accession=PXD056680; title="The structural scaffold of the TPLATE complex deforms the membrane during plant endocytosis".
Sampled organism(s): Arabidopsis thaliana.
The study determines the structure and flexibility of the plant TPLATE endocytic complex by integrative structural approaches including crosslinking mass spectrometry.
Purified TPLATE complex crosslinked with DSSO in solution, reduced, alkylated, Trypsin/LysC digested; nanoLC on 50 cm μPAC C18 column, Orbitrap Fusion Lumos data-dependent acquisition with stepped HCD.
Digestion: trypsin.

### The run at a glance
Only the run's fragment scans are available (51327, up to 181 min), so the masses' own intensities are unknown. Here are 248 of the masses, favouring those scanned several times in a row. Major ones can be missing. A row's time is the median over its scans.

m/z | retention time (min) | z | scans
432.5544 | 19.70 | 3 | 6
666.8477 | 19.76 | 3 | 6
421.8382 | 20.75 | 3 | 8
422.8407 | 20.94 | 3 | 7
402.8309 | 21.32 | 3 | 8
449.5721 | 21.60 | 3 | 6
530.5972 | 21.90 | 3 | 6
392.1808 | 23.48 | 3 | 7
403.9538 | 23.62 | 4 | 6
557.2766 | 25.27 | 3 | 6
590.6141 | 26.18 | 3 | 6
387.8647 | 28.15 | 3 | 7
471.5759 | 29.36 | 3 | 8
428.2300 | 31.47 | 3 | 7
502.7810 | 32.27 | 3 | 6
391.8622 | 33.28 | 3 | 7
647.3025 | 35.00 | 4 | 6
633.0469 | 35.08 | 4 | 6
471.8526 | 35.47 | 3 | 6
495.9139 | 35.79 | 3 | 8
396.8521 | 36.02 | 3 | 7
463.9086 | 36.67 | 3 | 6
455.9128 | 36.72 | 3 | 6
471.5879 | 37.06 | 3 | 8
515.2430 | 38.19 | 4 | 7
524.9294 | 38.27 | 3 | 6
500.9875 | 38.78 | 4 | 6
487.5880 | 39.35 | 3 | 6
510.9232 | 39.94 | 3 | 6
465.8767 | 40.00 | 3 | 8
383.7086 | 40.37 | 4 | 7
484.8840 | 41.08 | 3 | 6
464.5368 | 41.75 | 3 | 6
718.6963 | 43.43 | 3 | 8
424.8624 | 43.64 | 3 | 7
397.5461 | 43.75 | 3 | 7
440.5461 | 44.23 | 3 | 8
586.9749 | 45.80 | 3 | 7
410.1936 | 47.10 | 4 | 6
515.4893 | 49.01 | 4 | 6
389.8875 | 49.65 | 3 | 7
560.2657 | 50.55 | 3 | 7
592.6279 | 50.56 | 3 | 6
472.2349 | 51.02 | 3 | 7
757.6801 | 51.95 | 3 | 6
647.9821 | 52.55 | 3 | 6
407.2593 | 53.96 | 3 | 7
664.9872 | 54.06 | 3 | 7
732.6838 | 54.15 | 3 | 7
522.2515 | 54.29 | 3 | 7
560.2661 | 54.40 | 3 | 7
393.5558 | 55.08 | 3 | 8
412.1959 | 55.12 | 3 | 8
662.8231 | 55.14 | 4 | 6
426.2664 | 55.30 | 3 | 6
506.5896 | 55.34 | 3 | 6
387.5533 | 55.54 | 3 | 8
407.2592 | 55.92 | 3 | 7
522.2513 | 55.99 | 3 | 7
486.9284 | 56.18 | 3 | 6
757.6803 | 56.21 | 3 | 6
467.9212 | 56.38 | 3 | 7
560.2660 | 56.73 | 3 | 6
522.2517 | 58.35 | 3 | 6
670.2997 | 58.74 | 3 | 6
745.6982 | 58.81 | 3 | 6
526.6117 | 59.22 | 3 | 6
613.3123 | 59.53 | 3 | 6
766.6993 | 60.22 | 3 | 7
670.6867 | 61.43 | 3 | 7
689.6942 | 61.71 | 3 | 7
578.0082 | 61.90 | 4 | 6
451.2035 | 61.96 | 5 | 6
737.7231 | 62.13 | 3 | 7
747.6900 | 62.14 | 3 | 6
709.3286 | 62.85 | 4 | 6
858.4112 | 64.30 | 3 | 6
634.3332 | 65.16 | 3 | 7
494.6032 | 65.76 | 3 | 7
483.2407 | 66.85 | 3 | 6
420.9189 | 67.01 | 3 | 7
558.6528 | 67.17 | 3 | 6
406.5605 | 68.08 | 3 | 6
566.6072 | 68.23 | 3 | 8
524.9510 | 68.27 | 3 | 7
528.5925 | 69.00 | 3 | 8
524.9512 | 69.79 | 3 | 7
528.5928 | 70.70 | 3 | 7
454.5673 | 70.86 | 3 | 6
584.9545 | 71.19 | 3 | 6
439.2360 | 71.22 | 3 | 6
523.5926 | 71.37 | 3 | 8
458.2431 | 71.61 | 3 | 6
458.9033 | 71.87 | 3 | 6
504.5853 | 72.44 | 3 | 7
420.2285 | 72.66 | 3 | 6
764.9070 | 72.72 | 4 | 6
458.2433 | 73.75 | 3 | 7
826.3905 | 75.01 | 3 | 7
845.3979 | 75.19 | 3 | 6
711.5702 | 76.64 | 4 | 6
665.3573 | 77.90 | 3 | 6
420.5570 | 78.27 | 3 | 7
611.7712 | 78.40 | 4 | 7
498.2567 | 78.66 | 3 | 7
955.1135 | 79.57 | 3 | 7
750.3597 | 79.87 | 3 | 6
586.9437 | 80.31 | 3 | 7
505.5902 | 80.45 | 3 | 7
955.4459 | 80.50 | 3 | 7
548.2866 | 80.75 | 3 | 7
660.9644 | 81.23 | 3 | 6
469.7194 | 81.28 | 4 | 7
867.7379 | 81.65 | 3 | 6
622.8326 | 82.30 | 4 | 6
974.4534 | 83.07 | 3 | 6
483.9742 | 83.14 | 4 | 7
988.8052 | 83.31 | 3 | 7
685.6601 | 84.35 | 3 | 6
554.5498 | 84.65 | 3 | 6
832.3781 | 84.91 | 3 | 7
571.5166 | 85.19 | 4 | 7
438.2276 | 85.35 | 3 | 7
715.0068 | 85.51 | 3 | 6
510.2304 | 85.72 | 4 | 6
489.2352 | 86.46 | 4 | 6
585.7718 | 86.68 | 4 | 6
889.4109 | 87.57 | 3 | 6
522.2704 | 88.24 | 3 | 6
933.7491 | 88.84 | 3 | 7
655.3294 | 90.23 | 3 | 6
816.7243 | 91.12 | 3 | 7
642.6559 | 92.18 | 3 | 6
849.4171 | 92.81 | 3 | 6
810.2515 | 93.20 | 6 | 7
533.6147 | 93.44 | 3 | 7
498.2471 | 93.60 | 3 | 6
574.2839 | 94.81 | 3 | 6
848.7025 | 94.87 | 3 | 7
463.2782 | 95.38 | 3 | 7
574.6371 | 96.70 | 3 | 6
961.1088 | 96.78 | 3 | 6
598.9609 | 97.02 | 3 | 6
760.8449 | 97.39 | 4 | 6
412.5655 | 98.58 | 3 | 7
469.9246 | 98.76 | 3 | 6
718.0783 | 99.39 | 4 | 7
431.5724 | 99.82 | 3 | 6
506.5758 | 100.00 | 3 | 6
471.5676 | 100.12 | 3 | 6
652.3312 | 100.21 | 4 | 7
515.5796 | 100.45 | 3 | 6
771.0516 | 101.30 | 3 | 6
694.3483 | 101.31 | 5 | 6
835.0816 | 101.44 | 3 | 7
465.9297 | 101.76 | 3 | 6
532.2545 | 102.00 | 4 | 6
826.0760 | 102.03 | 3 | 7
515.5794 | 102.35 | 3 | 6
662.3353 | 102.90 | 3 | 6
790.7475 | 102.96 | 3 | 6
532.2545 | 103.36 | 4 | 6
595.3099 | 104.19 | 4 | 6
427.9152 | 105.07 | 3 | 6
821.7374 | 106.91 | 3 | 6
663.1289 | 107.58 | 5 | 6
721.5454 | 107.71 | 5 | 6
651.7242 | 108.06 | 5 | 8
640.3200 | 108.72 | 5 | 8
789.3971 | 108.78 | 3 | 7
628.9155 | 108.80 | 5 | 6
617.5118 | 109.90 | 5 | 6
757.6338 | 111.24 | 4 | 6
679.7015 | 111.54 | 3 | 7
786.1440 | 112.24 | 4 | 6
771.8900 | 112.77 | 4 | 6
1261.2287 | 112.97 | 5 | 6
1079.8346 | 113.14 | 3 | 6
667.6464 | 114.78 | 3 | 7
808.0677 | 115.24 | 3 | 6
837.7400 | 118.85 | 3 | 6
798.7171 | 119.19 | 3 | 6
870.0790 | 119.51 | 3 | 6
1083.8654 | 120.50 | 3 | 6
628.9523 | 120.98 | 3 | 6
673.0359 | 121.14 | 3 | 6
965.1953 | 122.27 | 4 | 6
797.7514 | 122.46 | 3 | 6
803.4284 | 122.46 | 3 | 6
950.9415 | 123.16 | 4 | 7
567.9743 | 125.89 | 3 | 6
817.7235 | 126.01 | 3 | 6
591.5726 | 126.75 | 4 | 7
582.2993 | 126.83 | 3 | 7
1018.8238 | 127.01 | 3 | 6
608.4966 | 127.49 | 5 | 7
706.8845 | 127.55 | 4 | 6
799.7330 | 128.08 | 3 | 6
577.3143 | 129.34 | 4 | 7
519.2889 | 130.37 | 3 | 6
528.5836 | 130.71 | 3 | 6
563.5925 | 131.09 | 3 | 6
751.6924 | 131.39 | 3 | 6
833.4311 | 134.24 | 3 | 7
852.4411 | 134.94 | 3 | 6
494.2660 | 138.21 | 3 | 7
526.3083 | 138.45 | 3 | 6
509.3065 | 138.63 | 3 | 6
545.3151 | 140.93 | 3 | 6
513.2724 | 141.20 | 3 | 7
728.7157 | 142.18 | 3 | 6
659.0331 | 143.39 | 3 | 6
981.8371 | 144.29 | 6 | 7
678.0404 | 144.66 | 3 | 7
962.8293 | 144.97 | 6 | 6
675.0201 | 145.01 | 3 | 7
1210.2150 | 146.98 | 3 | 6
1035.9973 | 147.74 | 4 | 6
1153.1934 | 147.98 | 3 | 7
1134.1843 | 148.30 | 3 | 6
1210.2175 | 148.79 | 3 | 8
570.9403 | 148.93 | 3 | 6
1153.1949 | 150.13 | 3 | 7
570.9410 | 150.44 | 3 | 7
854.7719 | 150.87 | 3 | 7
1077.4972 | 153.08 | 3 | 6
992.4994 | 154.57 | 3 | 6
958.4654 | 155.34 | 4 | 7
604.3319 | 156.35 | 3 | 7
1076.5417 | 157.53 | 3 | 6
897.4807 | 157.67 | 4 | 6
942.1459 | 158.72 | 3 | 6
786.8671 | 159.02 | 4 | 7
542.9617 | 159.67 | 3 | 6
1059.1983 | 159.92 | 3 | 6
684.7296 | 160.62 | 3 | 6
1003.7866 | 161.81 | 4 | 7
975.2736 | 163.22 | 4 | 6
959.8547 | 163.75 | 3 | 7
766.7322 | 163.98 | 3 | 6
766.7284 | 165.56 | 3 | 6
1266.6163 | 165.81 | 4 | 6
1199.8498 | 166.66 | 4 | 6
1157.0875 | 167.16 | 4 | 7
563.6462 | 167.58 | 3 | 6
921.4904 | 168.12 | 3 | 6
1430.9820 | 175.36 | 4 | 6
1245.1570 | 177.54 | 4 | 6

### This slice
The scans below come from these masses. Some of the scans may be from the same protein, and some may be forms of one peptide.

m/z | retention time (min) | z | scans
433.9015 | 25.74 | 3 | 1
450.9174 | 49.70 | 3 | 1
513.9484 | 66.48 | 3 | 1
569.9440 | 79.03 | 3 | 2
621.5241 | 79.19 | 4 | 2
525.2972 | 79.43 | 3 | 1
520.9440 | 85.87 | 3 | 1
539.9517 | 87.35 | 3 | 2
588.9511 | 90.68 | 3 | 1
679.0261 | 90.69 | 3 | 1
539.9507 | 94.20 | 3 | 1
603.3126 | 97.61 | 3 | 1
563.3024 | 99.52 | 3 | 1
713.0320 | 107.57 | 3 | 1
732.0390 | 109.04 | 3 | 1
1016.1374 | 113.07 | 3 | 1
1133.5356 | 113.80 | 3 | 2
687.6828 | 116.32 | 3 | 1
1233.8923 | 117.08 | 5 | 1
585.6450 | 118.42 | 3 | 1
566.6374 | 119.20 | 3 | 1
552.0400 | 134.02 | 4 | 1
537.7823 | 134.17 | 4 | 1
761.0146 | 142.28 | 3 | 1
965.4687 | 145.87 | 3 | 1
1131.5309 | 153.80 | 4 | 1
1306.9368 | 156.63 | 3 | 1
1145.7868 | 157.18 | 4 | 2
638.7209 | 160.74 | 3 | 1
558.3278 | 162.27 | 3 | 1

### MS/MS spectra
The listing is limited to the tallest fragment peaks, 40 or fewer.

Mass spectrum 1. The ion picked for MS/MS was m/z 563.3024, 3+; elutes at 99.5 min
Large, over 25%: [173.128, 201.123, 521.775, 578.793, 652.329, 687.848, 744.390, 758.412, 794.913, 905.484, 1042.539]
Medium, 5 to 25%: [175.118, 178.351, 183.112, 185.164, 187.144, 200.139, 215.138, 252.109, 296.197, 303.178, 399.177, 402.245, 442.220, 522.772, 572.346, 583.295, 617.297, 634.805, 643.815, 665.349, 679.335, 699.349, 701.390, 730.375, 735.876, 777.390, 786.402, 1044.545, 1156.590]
Fragment ions: 175.12 y1, 303.18 y2, 402.25 y3, 572.35 y5, 701.39 y6, 758.41 y7, 905.48 y8, 1042.54 y9, 521.78 y9²⁺, 1156.59 y10, 578.79 y10²⁺, 652.33 y11²⁺, 687.85 y12²⁺, 744.39 y13²⁺, 794.91 y14²⁺, 201.12 b2, 643.82 y11-NH3²⁺, 679.34 y12-NH3²⁺, 735.88 y13-NH3²⁺, 786.40 y14-NH3²⁺, 183.11 b2-H2O, 296.20 b3-H2O, 173.13 a2, 187.14 internal-TI-CO, 215.14 internal-TI, 252.11 internal-NH, 399.18 internal-FNH
Best hit: VTIAFNHFGEGLVQR
ID confidence: very strong
Competing matches: none

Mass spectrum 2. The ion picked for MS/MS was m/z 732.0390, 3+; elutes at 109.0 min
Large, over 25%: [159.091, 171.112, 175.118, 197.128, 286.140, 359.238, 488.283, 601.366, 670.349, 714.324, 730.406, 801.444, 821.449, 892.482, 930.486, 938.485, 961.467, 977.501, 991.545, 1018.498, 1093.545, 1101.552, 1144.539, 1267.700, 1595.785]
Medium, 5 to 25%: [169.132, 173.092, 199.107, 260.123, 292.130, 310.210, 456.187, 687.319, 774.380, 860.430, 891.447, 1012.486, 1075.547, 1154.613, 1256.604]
Fragment ions: 175.12 y1, 359.24 y3, 488.28 y4, 601.37 y5, 730.41 y6, 801.44 y7, 930.49 y8, 1093.55 y9, 1256.60 y10, 1595.79 y13, 1012.49 y17²⁺, 171.11 b1, 286.14 b2, 938.49 b8, 1101.55 b9, 1075.55 y9-H2O
Best hit: [+57.0215]-LDANKPELYYEAEIEAIR
ID confidence: strong
Competing matches: none

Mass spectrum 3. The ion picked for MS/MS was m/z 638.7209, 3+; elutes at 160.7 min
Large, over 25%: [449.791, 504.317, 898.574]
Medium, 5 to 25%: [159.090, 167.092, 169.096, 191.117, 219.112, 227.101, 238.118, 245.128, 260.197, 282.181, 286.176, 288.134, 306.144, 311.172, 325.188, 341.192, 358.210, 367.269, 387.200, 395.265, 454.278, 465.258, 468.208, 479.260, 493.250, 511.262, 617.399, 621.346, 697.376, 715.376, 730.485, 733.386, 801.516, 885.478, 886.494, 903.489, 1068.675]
Fragment ions: 260.20 y2, 504.32 y4, 617.40 y5, 730.49 y6, 801.52 y7, 898.57 y8, 449.79 y8²⁺, 1068.68 y10, 219.11 b2, 306.14 b3, 733.39 b8, 903.49 b10, 288.13 b3-H2O, 387.20 b4-H2O, 715.38 b8-H2O, 885.48 b10-H2O, 191.12 a2, 169.10 internal-PA, 245.13 internal-PF, 282.18 internal-IPA, 286.18 internal-SVV, 358.21 internal-LPF, 395.27 internal-IPAL
Best hit: AFSVVASALGIPALLPFLK
ID confidence: very strong
Competing matches: none

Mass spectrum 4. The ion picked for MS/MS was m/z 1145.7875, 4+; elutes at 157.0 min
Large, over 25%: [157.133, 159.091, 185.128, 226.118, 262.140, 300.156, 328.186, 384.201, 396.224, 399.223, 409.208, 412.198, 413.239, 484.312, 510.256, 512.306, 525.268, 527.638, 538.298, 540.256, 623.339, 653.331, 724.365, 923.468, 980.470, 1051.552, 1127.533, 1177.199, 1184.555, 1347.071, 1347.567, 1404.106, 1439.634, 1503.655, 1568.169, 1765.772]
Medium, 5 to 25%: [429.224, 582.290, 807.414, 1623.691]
Fragment ions: none made
Best hit: unknown

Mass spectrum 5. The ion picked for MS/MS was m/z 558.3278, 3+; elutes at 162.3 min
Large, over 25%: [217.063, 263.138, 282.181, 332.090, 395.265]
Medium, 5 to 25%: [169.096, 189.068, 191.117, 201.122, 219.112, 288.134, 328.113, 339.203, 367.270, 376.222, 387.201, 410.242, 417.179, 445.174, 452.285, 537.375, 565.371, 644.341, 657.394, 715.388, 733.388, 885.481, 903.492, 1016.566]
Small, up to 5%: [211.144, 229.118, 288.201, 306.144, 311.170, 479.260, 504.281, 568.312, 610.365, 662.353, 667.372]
Relative to scan 3, the neutral mass is about 241.18 Da lighter. Recurring here: scan 3's b2, b3, b8 and b10. Shifted by that mass: scan 3's y4 to 263.14 (y2 here), y5 to 376.22 (y3 here), y8 to 657.39 (y6 here).
Fragment ions: 263.14 y2, 376.22 y3, 657.39 y6, 219.11 b2, 306.14 b3, 504.28 b5, 662.35 b7, 733.39 b8, 903.49 b10, 1016.57 b11, 288.13 b3-H2O, 387.20 b4-H2O, 644.34 b7-H2O, 885.48 b10-H2O, 191.12 a2, 282.18 internal-IPA, 339.20 internal-GIPA, 395.27 internal-IPAL
Best hit: AFSVVASALGIPALLPF
ID confidence: very strong
Competing matches: none

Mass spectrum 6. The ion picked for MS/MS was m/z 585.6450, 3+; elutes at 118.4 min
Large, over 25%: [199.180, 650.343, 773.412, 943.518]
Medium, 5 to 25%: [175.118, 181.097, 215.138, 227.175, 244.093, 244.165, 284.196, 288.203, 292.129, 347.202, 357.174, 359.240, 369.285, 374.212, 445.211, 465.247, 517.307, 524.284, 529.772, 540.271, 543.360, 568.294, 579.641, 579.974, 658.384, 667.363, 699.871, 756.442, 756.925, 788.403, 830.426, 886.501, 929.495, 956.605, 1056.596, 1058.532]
Fragment ions: 175.12 y1, 374.21 y3, 568.29 y4, 667.36 y5, 830.43 y6, 929.50 y7, 465.25 y7²⁺, 1058.53 y8, 529.77 y8²⁺, 650.34 y11²⁺, 699.87 y12²⁺, 244.09 b2, 357.17 b3, 579.64 p-H2O³⁺, 579.97 p-NH3³⁺
Best hit: QDLVGALEVYVH[+57.0215]QAR
ID confidence: strong
Competing matches: none

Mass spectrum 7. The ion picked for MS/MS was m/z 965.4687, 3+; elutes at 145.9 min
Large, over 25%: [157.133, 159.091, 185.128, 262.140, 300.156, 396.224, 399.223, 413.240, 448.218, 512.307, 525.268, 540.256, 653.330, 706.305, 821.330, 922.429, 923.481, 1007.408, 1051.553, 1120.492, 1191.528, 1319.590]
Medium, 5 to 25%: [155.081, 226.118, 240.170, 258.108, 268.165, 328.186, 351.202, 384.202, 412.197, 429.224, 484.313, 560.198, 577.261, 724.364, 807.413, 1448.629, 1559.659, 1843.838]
Fragment ions: 262.14 y2, 448.22 y3, 577.26 y4, 706.31 y5, 821.33 y6, 1007.41 y7, 1120.49 y8, 1191.53 y9, 1319.59 y11, 1448.63 y12, 1843.84 y16, 922.43 y16²⁺, 185.13 b2, 399.22 b4, 512.31 b5, 1051.55 b10, 1559.66 y13-NH3, 157.13 a2, 484.31 a5, 155.08 internal-PG, 226.12 internal-QP, 258.11 internal-QE, 268.17 internal-PGI, 328.19 internal-LVD, 396.22 internal-QPGI, 412.20 internal-WQP, 525.27 internal-PGIQE, 540.26 internal-PAGWQ, 560.20 internal-WDEE, 159.09 imm(W)
Best hit: ALVDLPAGWQPGIQEGAALWDEEWDK
ID confidence: very strong
Competing matches: none

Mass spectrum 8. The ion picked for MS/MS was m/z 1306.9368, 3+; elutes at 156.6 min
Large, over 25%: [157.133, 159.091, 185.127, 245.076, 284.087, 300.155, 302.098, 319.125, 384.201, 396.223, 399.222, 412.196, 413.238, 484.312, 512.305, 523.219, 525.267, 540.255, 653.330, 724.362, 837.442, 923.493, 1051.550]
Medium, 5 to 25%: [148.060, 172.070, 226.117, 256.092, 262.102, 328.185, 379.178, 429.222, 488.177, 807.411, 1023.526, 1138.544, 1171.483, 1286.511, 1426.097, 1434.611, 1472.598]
Against scan 7, the neutral mass is about 1024.40 Da heavier. Recurring here: that scan's b2, b4, b5 and b10. Shifted by that mass, divided by the ion's charge: that scan's y3 to 1472.60 (y12 here), y16²⁺ to 1434.61 (y25²⁺ here).
Fragment ions: 148.06 y1, 262.10 y2, 319.13 y3, 1171.48 y10, 1286.51 y11, 1472.60 y12, 1434.61 y25²⁺, 185.13 b2, 399.22 b4, 512.31 b5, 923.49 b9, 1051.55 b10, 245.08 y2-NH3, 302.10 y3-NH3, 1426.10 y25-NH3²⁺, 157.13 a2, 484.31 a5, 172.07 internal-GN, 226.12 internal-QP, 328.19 internal-LVD, 396.22 internal-QPGI, 412.20 internal-WQP, 525.27 internal-PGIQE, 540.26 internal-PAGWQ, 159.09 imm(W)
Best hit: ALVDLPAGWQPGIQEGAALWDEEWDKFEDEGFGNE
ID confidence: strong
Competing matches: none

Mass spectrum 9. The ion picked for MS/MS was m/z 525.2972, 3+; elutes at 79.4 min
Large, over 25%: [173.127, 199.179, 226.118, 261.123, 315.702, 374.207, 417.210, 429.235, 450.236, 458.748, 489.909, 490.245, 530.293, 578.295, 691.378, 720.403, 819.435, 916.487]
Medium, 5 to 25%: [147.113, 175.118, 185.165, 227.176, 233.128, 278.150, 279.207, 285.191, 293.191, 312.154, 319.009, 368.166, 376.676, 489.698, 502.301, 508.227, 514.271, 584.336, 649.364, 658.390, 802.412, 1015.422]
Fragment ions: 147.11 y1, 578.30 y5, 691.38 y6, 819.44 y7, 916.49 y8, 458.75 y8²⁺, 285.19 b2, 658.39 b5, 802.41 y7-NH3, 450.24 y8-NH3²⁺, 226.12 internal-PQ, 233.13 internal-PY-CO, 261.12 internal-PY, 374.21 internal-PYL, 502.30 internal-KPYL
Best hit: [+57.0215]-VKPYLPQIC[+57.0215]GTIK
ID confidence: weak
Competing matches: VK[+57.0215]PYLPQIC[+57.0215]GTIK - very weak
The site of the modification is ambiguous.

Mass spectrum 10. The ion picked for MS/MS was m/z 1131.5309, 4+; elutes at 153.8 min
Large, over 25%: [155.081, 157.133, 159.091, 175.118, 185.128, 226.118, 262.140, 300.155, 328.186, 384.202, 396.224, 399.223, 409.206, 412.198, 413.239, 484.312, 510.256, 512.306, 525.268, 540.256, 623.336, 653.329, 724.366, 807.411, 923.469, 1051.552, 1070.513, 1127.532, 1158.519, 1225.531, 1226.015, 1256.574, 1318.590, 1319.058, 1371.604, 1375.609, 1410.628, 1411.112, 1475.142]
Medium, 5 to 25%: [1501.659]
Against scan 8, this peptide measures about 604.31 Da heavier. Recurring here: that scan's b2, b4, b5 and b10.
Fragment ions: 262.14 y2, 409.21 y3, 510.26 y4, 623.34 y5, 1070.51 y9, 1127.53 y10, 1256.57 y11, 1371.60 y12, 185.13 b2, 399.22 b4, 512.31 b5, 1051.55 b10, 157.13 a2, 484.31 a5, 155.08 internal-PG, 226.12 internal-QP, 328.19 internal-LVD, 396.22 internal-QPGI, 412.20 internal-WQP, 525.27 internal-PGIQE, 540.26 internal-PAGWQ, 159.09 imm(W)
Best hit: ALVDLPAGWQPGIQEGAALWDEEWDKFEDEGFGNEITFDK
ID confidence: strong
Competing matches: none

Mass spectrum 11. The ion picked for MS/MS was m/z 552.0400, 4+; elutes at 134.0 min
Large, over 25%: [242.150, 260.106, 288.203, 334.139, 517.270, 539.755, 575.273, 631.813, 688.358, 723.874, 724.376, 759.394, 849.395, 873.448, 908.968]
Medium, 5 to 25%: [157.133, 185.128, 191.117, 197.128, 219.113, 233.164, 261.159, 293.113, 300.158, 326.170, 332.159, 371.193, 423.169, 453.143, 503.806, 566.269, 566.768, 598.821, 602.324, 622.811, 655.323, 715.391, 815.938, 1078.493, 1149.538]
Fragment ions: 655.32 y5, 219.11 y5³⁺, 849.40 y7, 1078.49 y9, 539.76 y9²⁺, 1149.54 y10, 631.81 y11²⁺, 723.87 y13²⁺, 815.94 y15²⁺, 873.45 y16²⁺, 908.97 y17²⁺, 242.15 b3, 575.27 b6, 688.36 b7, 759.39 b8, 566.27 y10-H2O²⁺, 566.77 y10-NH3²⁺, 622.81 y11-H2O²⁺, 157.13 internal-AL-CO, 185.13 internal-AL, 233.16 internal-LF-CO, 261.16 internal-LF, 334.14 internal-FAD, 371.19 internal-ADLA, 724.38 y13²⁺ iso1
Best hit: GALFADLAALLATQGHH[+57.0215]DQAK
ID confidence: weak
Competing matches: GALFADLAALLATQGH[+57.0215]HDQAK - very weak; GALFADLAALLATQGHHD[+57.0215]QAK - very weak
The site of the modification is ambiguous.

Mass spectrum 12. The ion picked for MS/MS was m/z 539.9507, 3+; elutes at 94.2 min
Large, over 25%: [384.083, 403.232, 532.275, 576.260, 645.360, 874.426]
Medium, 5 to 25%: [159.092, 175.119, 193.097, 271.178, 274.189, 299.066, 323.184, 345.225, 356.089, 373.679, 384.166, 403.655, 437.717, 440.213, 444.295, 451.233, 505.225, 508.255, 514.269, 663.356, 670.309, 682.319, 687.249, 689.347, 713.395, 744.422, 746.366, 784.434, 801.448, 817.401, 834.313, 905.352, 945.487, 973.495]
Fragment ions: 175.12 y1, 274.19 y2, 403.23 y3, 532.28 y4, 645.36 y5, 323.18 y5²⁺, 744.42 y6, 801.45 y7, 505.23 b3, 576.26 b4, 689.35 b5, 746.37 b6, 817.40 b7, 874.43 b8, 437.72 b8²⁺, 973.50 b9, 514.27 y4-H2O, 193.10 a1
Best hit: [+57.0215]-YFHALGAGVIEEVR
ID confidence: very weak
Competing matches: YFH[+57.0215]ALGAGVIEEVR - very weak
The site of the modification is ambiguous.

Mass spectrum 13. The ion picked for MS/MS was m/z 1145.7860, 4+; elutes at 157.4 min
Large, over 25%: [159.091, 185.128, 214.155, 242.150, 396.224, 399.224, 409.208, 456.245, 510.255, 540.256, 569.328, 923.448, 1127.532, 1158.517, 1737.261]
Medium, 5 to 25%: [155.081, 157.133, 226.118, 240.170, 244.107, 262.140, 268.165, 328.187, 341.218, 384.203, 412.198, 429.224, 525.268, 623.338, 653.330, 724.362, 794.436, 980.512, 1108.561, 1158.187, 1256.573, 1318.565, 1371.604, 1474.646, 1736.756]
Fragment ions: 262.14 y2, 409.21 y3, 510.26 y4, 623.34 y5, 923.45 y8, 1127.53 y10, 1256.57 y11, 1371.60 y12, 1318.57 y21²⁺, 1474.65 y25²⁺, 1158.19 y30³⁺, 242.15 b2, 341.22 b3, 456.25 b4, 569.33 b5, 794.44 b8, 980.51 b9, 214.16 a2, 155.08 internal-PG, 157.13 internal-AL-CO, 185.13 internal-AL, 226.12 internal-QP, 244.11 internal-GW, 268.17 internal-PGI, 328.19 internal-LVD, 396.22 internal-QPGI, 412.20 internal-WQP, 525.27 internal-PGIQE, 540.26 internal-PAGWQ, 159.09 imm(W), 1158.52 y30³⁺ iso1
Best hit: [+57.0215]-ALVDLPAGWQPGIQEGAALWDEEWDKFEDEGFGNEITFDK
ID confidence: weak
Competing matches: none

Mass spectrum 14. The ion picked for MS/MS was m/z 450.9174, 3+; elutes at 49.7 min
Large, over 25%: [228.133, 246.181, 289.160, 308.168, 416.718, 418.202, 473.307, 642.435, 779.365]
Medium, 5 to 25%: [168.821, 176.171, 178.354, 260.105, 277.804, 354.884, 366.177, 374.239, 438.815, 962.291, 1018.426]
Fragment ions: 246.18 y2, 374.24 y3, 473.31 y4, 308.17 b3, 779.37 b8, 366.18 internal-HID
Best hit: LGHIDADGVVQVK
ID confidence: strong
Competing matches: none

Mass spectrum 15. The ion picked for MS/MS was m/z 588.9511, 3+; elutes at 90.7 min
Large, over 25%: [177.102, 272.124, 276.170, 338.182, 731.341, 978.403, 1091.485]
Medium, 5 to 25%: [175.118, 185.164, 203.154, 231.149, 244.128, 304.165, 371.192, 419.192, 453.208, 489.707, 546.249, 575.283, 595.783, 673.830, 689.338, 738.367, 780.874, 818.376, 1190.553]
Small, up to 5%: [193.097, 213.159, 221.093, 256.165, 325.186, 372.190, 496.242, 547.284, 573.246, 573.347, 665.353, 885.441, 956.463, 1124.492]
Fragment ions: 175.12 y1, 338.18 y2, 453.21 y3, 689.34 y5, 818.38 y6, 978.40 y7, 489.71 y7²⁺, 1091.49 y8, 546.25 y8²⁺, 1190.55 y9, 595.78 y9²⁺, 673.83 y11²⁺, 731.34 y12²⁺, 780.87 y13²⁺, 304.17 b2, 419.19 b3, 575.28 b5, 573.25 y4-NH3, 177.10 a1, 276.17 a2, 547.28 a5, 185.16 internal-VI-CO, 213.16 internal-VI, 256.17 internal-GVV, 272.12 internal-VDG, 371.19 internal-VDGV
Best hit: [+57.0215]-FVDGVVIC[+57.0215]EVHDYR
ID confidence: strong
Competing matches: none

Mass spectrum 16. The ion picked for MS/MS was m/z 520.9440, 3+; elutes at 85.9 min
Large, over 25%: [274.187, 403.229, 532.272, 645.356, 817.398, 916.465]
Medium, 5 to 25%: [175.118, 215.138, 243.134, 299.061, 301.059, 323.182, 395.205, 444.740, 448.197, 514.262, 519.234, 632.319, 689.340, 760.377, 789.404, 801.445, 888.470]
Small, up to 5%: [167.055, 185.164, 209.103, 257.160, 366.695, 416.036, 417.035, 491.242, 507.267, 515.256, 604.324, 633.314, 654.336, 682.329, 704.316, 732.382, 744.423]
Fragment ions: 175.12 y1, 274.19 y2, 403.23 y3, 532.27 y4, 645.36 y5, 323.18 y5²⁺, 744.42 y6, 801.45 y7, 448.20 b3, 519.23 b4, 632.32 b5, 689.34 b6, 760.38 b7, 817.40 b8, 916.47 b9, 257.16 y2-NH3, 514.26 y4-H2O, 491.24 a4, 604.32 a5, 732.38 a7, 789.40 a8, 888.47 a9, 209.10 internal-HA, 215.14 internal-IE-CO, 243.13 internal-IE
Best hit: YFHALGAGVIEEVR
ID confidence: very strong
Competing matches: none

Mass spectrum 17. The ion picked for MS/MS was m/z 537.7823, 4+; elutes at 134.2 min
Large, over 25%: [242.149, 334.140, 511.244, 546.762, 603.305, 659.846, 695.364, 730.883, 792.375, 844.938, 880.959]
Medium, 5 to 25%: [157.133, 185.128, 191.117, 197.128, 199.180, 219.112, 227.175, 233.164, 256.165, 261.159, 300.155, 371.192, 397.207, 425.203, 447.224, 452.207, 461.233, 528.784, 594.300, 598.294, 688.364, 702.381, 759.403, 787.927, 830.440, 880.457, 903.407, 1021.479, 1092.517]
Fragment ions: 461.23 y4, 598.29 y5, 792.38 y7, 1021.48 y9, 511.24 y9²⁺, 1092.52 y10, 546.76 y10²⁺, 603.31 y11²⁺, 659.85 y12²⁺, 695.36 y13²⁺, 730.88 y14²⁺, 844.94 y16²⁺, 880.46 y17²⁺, 242.15 b3, 688.36 b7, 759.40 b8, 830.44 b9, 903.41 y8-NH3, 452.21 y8-NH3²⁺, 594.30 y11-H2O²⁺, 157.13 internal-AL-CO, 185.13 internal-AL, 191.12 internal-FA-CO, 199.18 internal-LL-CO, 219.11 internal-FA, 227.18 internal-LL, 233.16 internal-LF-CO, 256.17 internal-LAA, 261.16 internal-LF, 300.16 internal-ADL, 334.14 internal-FAD, 371.19 internal-ADLA, 447.22 internal-LFAD, 880.96 y17²⁺ iso1
Best hit: GALFADLAALLATQGHHDQAK
ID confidence: strong
Competing matches: none

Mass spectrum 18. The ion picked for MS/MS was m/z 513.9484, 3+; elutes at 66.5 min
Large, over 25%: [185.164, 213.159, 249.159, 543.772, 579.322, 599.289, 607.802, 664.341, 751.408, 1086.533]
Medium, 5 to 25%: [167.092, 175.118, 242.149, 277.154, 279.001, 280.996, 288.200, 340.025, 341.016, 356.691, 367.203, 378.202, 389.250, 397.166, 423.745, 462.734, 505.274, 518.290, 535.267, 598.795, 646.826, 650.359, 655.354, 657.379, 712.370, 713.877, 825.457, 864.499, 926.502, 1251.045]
Fragment ions: 175.12 y1, 288.20 y2, 389.25 y3, 518.29 y4, 712.37 y5, 356.69 y5²⁺, 825.46 y6, 926.50 y7, 1086.53 y8, 543.77 y8²⁺, 607.80 y9²⁺, 664.34 y10²⁺, 713.88 y11²⁺, 213.16 b2, 598.80 y9-H2O²⁺, 599.29 y9-NH3²⁺, 185.16 a2, 242.15 internal-LQ
Best hit: LVLQC[+57.0215]TLH[+57.0215]ETIR
ID confidence: strong
Competing matches: none

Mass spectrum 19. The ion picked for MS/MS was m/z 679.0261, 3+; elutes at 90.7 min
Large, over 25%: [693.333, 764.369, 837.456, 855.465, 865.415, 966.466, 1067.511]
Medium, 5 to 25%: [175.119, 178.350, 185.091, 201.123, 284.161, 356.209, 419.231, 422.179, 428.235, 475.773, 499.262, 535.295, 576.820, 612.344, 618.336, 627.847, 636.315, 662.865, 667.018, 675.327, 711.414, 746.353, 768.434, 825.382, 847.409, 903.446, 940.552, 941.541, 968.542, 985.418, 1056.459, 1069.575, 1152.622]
Fragment ions: 175.12 y1, 422.18 y3, 636.32 y5, 693.33 y6, 764.37 y7, 865.42 y8, 966.47 y9, 1067.51 y10, 499.26 b5, 612.34 b6, 711.41 b7, 356.21 b7²⁺, 768.43 b8, 855.47 b9, 428.24 b9²⁺, 968.54 b10, 535.30 b11²⁺, 675.33 y6-H2O, 746.35 y7-H2O, 847.41 y8-H2O, 837.46 b9-H2O, 419.23 b9-H2O²⁺, 475.77 b10-H2O²⁺, 1152.62 b12-H2O, 576.82 b12-H2O²⁺, 662.87 b14-H2O²⁺, 940.55 a10, 185.09 internal-PS, 201.12 internal-SL
Best hit: ARPSSLVGSITTTAGTLSC[+57.0215]R
ID confidence: very strong
Competing matches: none

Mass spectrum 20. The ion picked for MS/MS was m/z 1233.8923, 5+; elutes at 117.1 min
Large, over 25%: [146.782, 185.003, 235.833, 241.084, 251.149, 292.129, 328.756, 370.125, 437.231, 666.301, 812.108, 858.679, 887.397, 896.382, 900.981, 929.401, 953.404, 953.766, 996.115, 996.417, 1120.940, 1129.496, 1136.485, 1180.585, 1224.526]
Fragment ions: none made
Best hit: unknown

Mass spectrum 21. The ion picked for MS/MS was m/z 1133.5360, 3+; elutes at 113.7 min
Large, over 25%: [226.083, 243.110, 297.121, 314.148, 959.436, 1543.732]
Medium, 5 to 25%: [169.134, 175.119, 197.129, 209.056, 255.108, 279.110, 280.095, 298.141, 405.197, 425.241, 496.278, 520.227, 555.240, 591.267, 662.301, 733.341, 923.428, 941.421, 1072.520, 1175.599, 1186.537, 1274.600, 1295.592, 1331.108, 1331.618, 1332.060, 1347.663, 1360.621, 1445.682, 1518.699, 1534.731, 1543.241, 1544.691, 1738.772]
Fragment ions: 405.20 y3, 520.23 y4, 591.27 y5, 662.30 y6, 733.34 y7, 959.44 y9, 1072.52 y10, 1360.62 y13, 1518.70 y15, 1738.77 y17, 1295.59 y25²⁺, 1331.11 y26²⁺, 1543.24 y30²⁺, 243.11 b2, 314.15 b3, 941.42 y9-H2O, 1534.73 y30-NH3²⁺, 226.08 b2-NH3, 297.12 b3-NH3, 169.13 internal-PV-CO, 197.13 internal-PV, 298.14 internal-PEA, 425.24 internal-PVLD, 496.28 internal-PVLDA, 555.24 internal-PEAAAD, 1331.62 y26²⁺ iso1, 1543.73 y30²⁺ iso1
Best hit: NQAPVLDAPFANHLGN[+0.9840]GYSASSNLPEAAADEEK
ID confidence: moderate
Competing matches: NQAPVLDAPFAN[+0.9840]HLGNGYSASSNLPEAAADEEK - very weak
The site of the modification is ambiguous.

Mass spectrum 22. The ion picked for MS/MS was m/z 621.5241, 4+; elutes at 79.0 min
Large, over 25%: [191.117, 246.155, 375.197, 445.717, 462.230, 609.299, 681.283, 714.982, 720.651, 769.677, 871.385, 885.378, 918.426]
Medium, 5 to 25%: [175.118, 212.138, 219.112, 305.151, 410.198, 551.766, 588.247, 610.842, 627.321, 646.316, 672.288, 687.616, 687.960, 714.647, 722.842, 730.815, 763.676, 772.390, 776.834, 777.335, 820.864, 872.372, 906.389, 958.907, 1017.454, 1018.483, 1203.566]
Fragment ions: none made
Best hit: unassigned

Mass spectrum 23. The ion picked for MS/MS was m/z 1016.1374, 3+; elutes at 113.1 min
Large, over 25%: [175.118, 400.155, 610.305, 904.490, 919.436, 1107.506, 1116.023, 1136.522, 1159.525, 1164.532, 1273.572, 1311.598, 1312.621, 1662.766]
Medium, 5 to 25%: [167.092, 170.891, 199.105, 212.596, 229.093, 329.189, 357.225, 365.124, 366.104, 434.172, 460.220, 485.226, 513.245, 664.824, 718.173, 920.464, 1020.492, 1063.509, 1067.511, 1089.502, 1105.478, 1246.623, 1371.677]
Fragment ions: 175.12 y1, 329.19 y3, 610.31 y5, 919.44 y8, 460.22 y8²⁺, 1020.49 y9, 1107.51 y10, 1164.53 y11, 1311.60 y12, 1662.77 y15, 1067.51 y20²⁺, 1116.02 y21²⁺, 1159.53 y22²⁺, 229.09 b2, 400.16 b4, 513.25 b5, 1089.50 y10-H2O, 199.11 internal-TP
Best hit: NNGNISESPPSSSIGFFFGSTPPDSH[+57.0215]GPR
ID confidence: moderate
Competing matches: none

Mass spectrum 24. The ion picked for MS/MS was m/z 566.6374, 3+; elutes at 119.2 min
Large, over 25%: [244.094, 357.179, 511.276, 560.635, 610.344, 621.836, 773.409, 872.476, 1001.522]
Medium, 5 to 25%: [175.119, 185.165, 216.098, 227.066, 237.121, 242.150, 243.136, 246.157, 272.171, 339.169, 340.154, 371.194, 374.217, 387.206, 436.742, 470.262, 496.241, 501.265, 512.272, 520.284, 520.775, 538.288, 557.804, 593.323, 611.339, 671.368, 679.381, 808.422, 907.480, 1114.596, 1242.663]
Compared with scan 6, the neutral mass is about 57.02 Da lighter. The peaks in common include scan 6's b2, b3, y1 and y3. Shifted by that mass, divided by the ion's charge: scan 6's y4 to 511.28, y5 to 610.34, y6 to 773.41, y7 to 872.48, y7²⁺ to 436.74.
Fragment ions: 175.12 y1, 246.16 y2, 374.22 y3, 511.28 y4, 610.34 y5, 773.41 y6, 387.21 y6²⁺, 872.48 y7, 436.74 y7²⁺, 1001.52 y8, 501.27 y8²⁺, 1114.60 y9, 557.80 y9²⁺, 593.32 y10²⁺, 1242.66 y11, 621.84 y11²⁺, 671.37 y12²⁺, 244.09 b2, 357.18 b3, 227.07 b2-NH3, 339.17 b3-H2O, 340.15 b3-NH3, 496.24 b5-NH3, 679.38 b7-H2O, 808.42 b8-H2O, 216.10 a2, 560.64 p-H2O³⁺, 242.15 internal-GAL, 243.14 internal-LE, 371.19 internal-GALE
Best hit: QDLVGALEVYVHQAR
ID confidence: very strong
Competing matches: none

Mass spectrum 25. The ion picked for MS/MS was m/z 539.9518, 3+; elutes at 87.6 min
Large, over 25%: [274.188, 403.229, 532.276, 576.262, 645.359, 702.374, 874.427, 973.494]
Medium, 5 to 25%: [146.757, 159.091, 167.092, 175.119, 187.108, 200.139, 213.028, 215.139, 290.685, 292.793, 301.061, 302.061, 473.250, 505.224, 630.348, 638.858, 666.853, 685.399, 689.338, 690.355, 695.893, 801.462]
Fragment ions: 175.12 y1, 274.19 y2, 403.23 y3, 532.28 y4, 645.36 y5, 801.46 y7, 505.22 b3, 576.26 b4, 689.34 b5, 874.43 b8, 973.49 b9
Best hit: [+57.0215]-YFHALGAGVIEEVR
ID confidence: weak
Competing matches: YFH[+57.0215]ALGAGVIEEVR - very weak
The site of the modification is ambiguous.

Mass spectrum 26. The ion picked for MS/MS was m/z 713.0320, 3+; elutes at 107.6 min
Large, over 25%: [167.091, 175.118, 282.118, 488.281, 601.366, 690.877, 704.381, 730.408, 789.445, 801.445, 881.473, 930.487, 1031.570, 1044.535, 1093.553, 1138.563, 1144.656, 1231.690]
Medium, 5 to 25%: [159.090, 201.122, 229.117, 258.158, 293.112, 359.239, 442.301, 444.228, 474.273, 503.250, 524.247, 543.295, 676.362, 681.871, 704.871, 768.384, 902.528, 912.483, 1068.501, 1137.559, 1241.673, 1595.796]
Against scan 2, this peptide measures about 57.02 Da lighter. Shared peaks include that scan's y3, y4, y5, y6, y7, y8, y9 and y13. Shifted by that mass: that scan's b2 to 229.12, b8 to 881.47, b9 to 1044.54.
Fragment ions: 175.12 y1, 359.24 y3, 488.28 y4, 601.37 y5, 730.41 y6, 801.45 y7, 930.49 y8, 1093.55 y9, 1595.80 y13, 229.12 b2, 768.38 b7, 881.47 b8, 1044.54 b9, 912.48 y8-H2O, 201.12 a2, 293.11 internal-YE, 503.25 internal-PELY
Best hit: LDANKPELYYEAEIEAIR
ID confidence: very strong
Competing matches: none

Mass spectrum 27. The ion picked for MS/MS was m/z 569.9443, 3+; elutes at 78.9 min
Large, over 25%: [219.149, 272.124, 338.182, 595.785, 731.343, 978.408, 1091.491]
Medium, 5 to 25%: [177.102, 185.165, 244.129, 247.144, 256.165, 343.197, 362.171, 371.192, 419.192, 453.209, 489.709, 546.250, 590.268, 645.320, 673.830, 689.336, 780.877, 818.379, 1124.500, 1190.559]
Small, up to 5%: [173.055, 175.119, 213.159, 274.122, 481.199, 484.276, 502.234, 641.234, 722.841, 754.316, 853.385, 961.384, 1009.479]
Against scan 15, this peptide measures about 57.02 Da lighter. Shared peaks include scan 15's y7²⁺, y8, y8²⁺, y9, y9²⁺, y11²⁺, y12²⁺ and y13²⁺. Moved by the same mass: that scan's b2 to 247.14, b3 to 362.17.
Fragment ions: 175.12 y1, 338.18 y2, 453.21 y3, 590.27 y4, 689.34 y5, 818.38 y6, 978.41 y7, 489.71 y7²⁺, 1091.49 y8, 546.25 y8²⁺, 1190.56 y9, 595.79 y9²⁺, 645.32 y10²⁺, 673.83 y11²⁺, 731.34 y12²⁺, 780.88 y13²⁺, 247.14 b2, 362.17 b3, 419.19 b4, 961.38 y7-NH3, 481.20 y7-NH3²⁺, 219.15 a2, 173.06 internal-DG, 185.17 internal-VI-CO, 213.16 internal-VI, 256.17 internal-GVV, 272.12 internal-VDG, 274.12 internal-IC[+57.0215], 371.19 internal-VDGV, 502.23 internal-VIC[+57.0215]E
Best hit: FVDGVVIC[+57.0215]EVHDYR
ID confidence: very strong
Competing matches: none

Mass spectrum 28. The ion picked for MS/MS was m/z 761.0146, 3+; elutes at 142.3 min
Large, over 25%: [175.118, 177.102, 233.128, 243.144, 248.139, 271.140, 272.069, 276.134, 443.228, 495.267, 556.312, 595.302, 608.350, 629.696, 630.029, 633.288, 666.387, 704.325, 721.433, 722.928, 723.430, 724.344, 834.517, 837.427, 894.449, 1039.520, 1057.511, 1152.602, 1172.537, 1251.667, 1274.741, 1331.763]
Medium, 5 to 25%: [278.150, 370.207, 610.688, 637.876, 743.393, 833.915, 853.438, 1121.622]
Fragment ions: 175.12 y1, 595.30 y4, 724.34 y5, 837.43 y6, 894.45 y7, 1057.51 y8, 1172.54 y9, 276.13 b2, 633.29 b5, 704.33 b6, 177.10 a1, 248.14 a2
Best hit: [+57.0215]-FALEDAAGNYDYGLEC[+57.0215]LFR
ID confidence: moderate
Competing matches: none

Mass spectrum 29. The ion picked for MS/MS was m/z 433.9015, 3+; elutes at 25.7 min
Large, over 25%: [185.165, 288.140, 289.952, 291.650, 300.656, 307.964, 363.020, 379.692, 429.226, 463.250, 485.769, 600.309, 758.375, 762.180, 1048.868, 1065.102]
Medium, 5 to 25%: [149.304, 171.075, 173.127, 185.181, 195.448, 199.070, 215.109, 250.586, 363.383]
Fragment ions: 463.25 y5, 600.31 y6, 300.66 y6²⁺, 758.38 y8, 379.69 y8²⁺, 429.23 y9²⁺, 485.77 y10²⁺, 291.65 y6-H2O²⁺, 199.07 b2-H2O
Best hit: ESILVSAHTSAGK
ID confidence: strong
Competing matches: none

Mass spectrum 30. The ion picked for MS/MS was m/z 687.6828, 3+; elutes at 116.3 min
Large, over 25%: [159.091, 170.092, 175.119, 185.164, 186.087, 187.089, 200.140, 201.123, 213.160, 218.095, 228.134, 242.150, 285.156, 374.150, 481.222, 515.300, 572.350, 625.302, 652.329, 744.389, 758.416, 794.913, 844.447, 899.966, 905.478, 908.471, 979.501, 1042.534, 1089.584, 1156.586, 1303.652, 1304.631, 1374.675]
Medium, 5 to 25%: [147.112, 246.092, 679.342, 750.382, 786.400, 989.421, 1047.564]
Against scan 1, the neutral mass is about 373.14 Da heavier. The peaks in common include that scan's y1, y5, y7, y8, y9, y10, y13²⁺ and y14²⁺.
Fragment ions: 175.12 y1, 572.35 y5, 758.42 y7, 905.48 y8, 1042.53 y9, 1156.59 y10, 1303.65 y11, 1374.68 y12, 744.39 y13²⁺, 794.91 y14²⁺, 844.45 y15²⁺, 908.47 y16²⁺, 246.09 b2, 374.15 b3, 679.34 y12-NH3²⁺, 786.40 y14-NH3²⁺, 899.97 y16-NH3²⁺, 218.10 a2, 185.16 internal-LV-CO, 200.14 internal-QV-CO, 201.12 internal-VT, 213.16 internal-LV, 228.13 internal-QV
Best hit: NMQVTIAFNHFGEGLVQR
ID confidence: very strong
Competing matches: none

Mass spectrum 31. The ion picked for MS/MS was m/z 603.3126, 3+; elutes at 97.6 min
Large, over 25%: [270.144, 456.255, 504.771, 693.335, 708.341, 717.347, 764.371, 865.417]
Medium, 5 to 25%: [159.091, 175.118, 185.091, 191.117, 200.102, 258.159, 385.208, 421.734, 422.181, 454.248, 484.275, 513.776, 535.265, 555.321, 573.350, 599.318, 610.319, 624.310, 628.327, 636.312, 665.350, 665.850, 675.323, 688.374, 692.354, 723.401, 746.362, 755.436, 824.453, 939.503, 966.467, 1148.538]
Relative to scan 19, this peptide measures about 227.14 Da lighter. The peaks in common include that scan's y1, y3, y5, y6, y7, y8 and y9. Shifted by that mass: that scan's b6 to 385.21 (b4 here), b7 to 484.28 (b5 here), b9 to 628.33 (b7 here).
Fragment ions: 175.12 y1, 422.18 y3, 535.27 y4, 636.31 y5, 693.34 y6, 764.37 y7, 865.42 y8, 966.47 y9, 185.09 b2, 385.21 b4, 484.28 b5, 628.33 b7, 675.32 y6-H2O, 746.36 y7-H2O, 610.32 b7-H2O, 723.40 b8-H2O, 824.45 b9-H2O
Best hit: PSSLVGSITTTAGTLSC[+57.0215]R
ID confidence: very strong
Competing matches: none

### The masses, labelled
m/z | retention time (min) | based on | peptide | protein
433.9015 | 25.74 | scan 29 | ESILVSAHTSAGK | HEN2
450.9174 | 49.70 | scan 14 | LGHIDADGVVQVK | HEN2
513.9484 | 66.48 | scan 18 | LVLQC[+57.0215]TLH[+57.0215]ETIR | At2g21390 (or a close relative)
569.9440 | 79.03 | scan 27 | FVDGVVIC[+57.0215]EVHDYR | PHL
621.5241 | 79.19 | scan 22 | unassigned | -
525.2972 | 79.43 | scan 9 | [+57.0215]-VKPYLPQIC[+57.0215]GTIK (uncertain) | hypothetical protein (A0A654GF01), if the peptide is right
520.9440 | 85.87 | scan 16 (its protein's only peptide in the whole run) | YFHALGAGVIEEVR | UBP1C (rests on one peptide)
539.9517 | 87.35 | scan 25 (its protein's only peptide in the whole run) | [+57.0215]-YFHALGAGVIEEVR (only a guess) | UBP1C, if the peptide is right (rests on one peptide)
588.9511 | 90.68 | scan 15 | [+57.0215]-FVDGVVIC[+57.0215]EVHDYR | PHL
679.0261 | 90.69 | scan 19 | ARPSSLVGSITTTAGTLSC[+57.0215]R | At3g27400
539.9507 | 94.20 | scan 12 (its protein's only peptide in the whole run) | [+57.0215]-YFHALGAGVIEEVR (only a guess) | UBP1C, if the peptide is right (rests on one peptide)
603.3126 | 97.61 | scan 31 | PSSLVGSITTTAGTLSC[+57.0215]R | At3g27400
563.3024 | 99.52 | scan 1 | VTIAFNHFGEGLVQR | At3g27400 (or a close relative)
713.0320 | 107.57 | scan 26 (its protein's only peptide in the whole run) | LDANKPELYYEAEIEAIR | MCM6 (rests on one peptide)
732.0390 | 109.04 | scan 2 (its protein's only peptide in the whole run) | [+57.0215]-LDANKPELYYEAEIEAIR | MCM6 (rests on one peptide)
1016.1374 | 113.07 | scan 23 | NNGNISESPPSSSIGFFFGSTPPDSH[+57.0215]GPR (uncertain) | LARP1A, if the peptide is right
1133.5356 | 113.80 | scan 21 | NQAPVLDAPFANHLGN[+0.9840]GYSASSNLPEAAADEEK (site uncertain) | ATEH1
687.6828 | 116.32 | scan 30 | NMQVTIAFNHFGEGLVQR | At3g27400 (or a close relative)
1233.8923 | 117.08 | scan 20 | unassigned | -
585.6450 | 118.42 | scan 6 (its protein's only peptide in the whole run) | QDLVGALEVYVH[+57.0215]QAR | C2 domain-containing protein (Q9FJ58) (rests on one peptide)
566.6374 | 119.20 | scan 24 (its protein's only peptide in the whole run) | QDLVGALEVYVHQAR | C2 domain-containing protein (Q9FJ58) (rests on one peptide)
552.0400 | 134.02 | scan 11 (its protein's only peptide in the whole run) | GALFADLAALLATQGHH[+57.0215]DQAK (uncertain) | NOT10, if the peptide is right (rests on one peptide)
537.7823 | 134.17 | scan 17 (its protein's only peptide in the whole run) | GALFADLAALLATQGHHDQAK | NOT10 (rests on one peptide)
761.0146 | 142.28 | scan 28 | [+57.0215]-FALEDAAGNYDYGLEC[+57.0215]LFR (uncertain) | LARP1A, if the peptide is right
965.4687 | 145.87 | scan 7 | ALVDLPAGWQPGIQEGAALWDEEWDK | ATEH1
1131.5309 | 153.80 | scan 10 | ALVDLPAGWQPGIQEGAALWDEEWDKFEDEGFGNEITFDK | ATEH1
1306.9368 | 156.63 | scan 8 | ALVDLPAGWQPGIQEGAALWDEEWDKFEDEGFGNE | ATEH1
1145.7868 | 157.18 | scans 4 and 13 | [+57.0215]-ALVDLPAGWQPGIQEGAALWDEEWDKFEDEGFGNEITFDK (only a guess) | ATEH1, if the peptide is right
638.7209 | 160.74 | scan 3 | AFSVVASALGIPALLPFLK | hypothetical protein (A0A654GF01)
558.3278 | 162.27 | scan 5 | AFSVVASALGIPALLPF | hypothetical protein (A0A654GF01)

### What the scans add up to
- Scans 1, 19, 30 and 31: 4 peptides of Putative pectate lyase 11 (At3g27400, Q9LTZ0). These scans cover residues 273-290 and 388-407 of its 412 residues. 2 of the peptides could also come from a close relative.
- Scans 3 and 5: 2 peptides of hypothetical protein (AN1_LOCUS26742, A0A654GF01). These scans cover residues 596-614 of its 1270 residues. Scan 9 may belong here too.
- Scans 7, 8, 10 and 21: 4 peptides of Calcium-binding EF hand family protein (ATEH1, Q9LM78). These scans cover residues 508-540 and 678-717 of its 1019 residues. Scan 13 may belong here too.
- Scans 14 and 29: 2 peptides of DExH-box ATP-dependent RNA helicase DExH10 (HEN2, Q9ZVW2). These scans cover residues 97-109 and 813-825 of its 995 residues.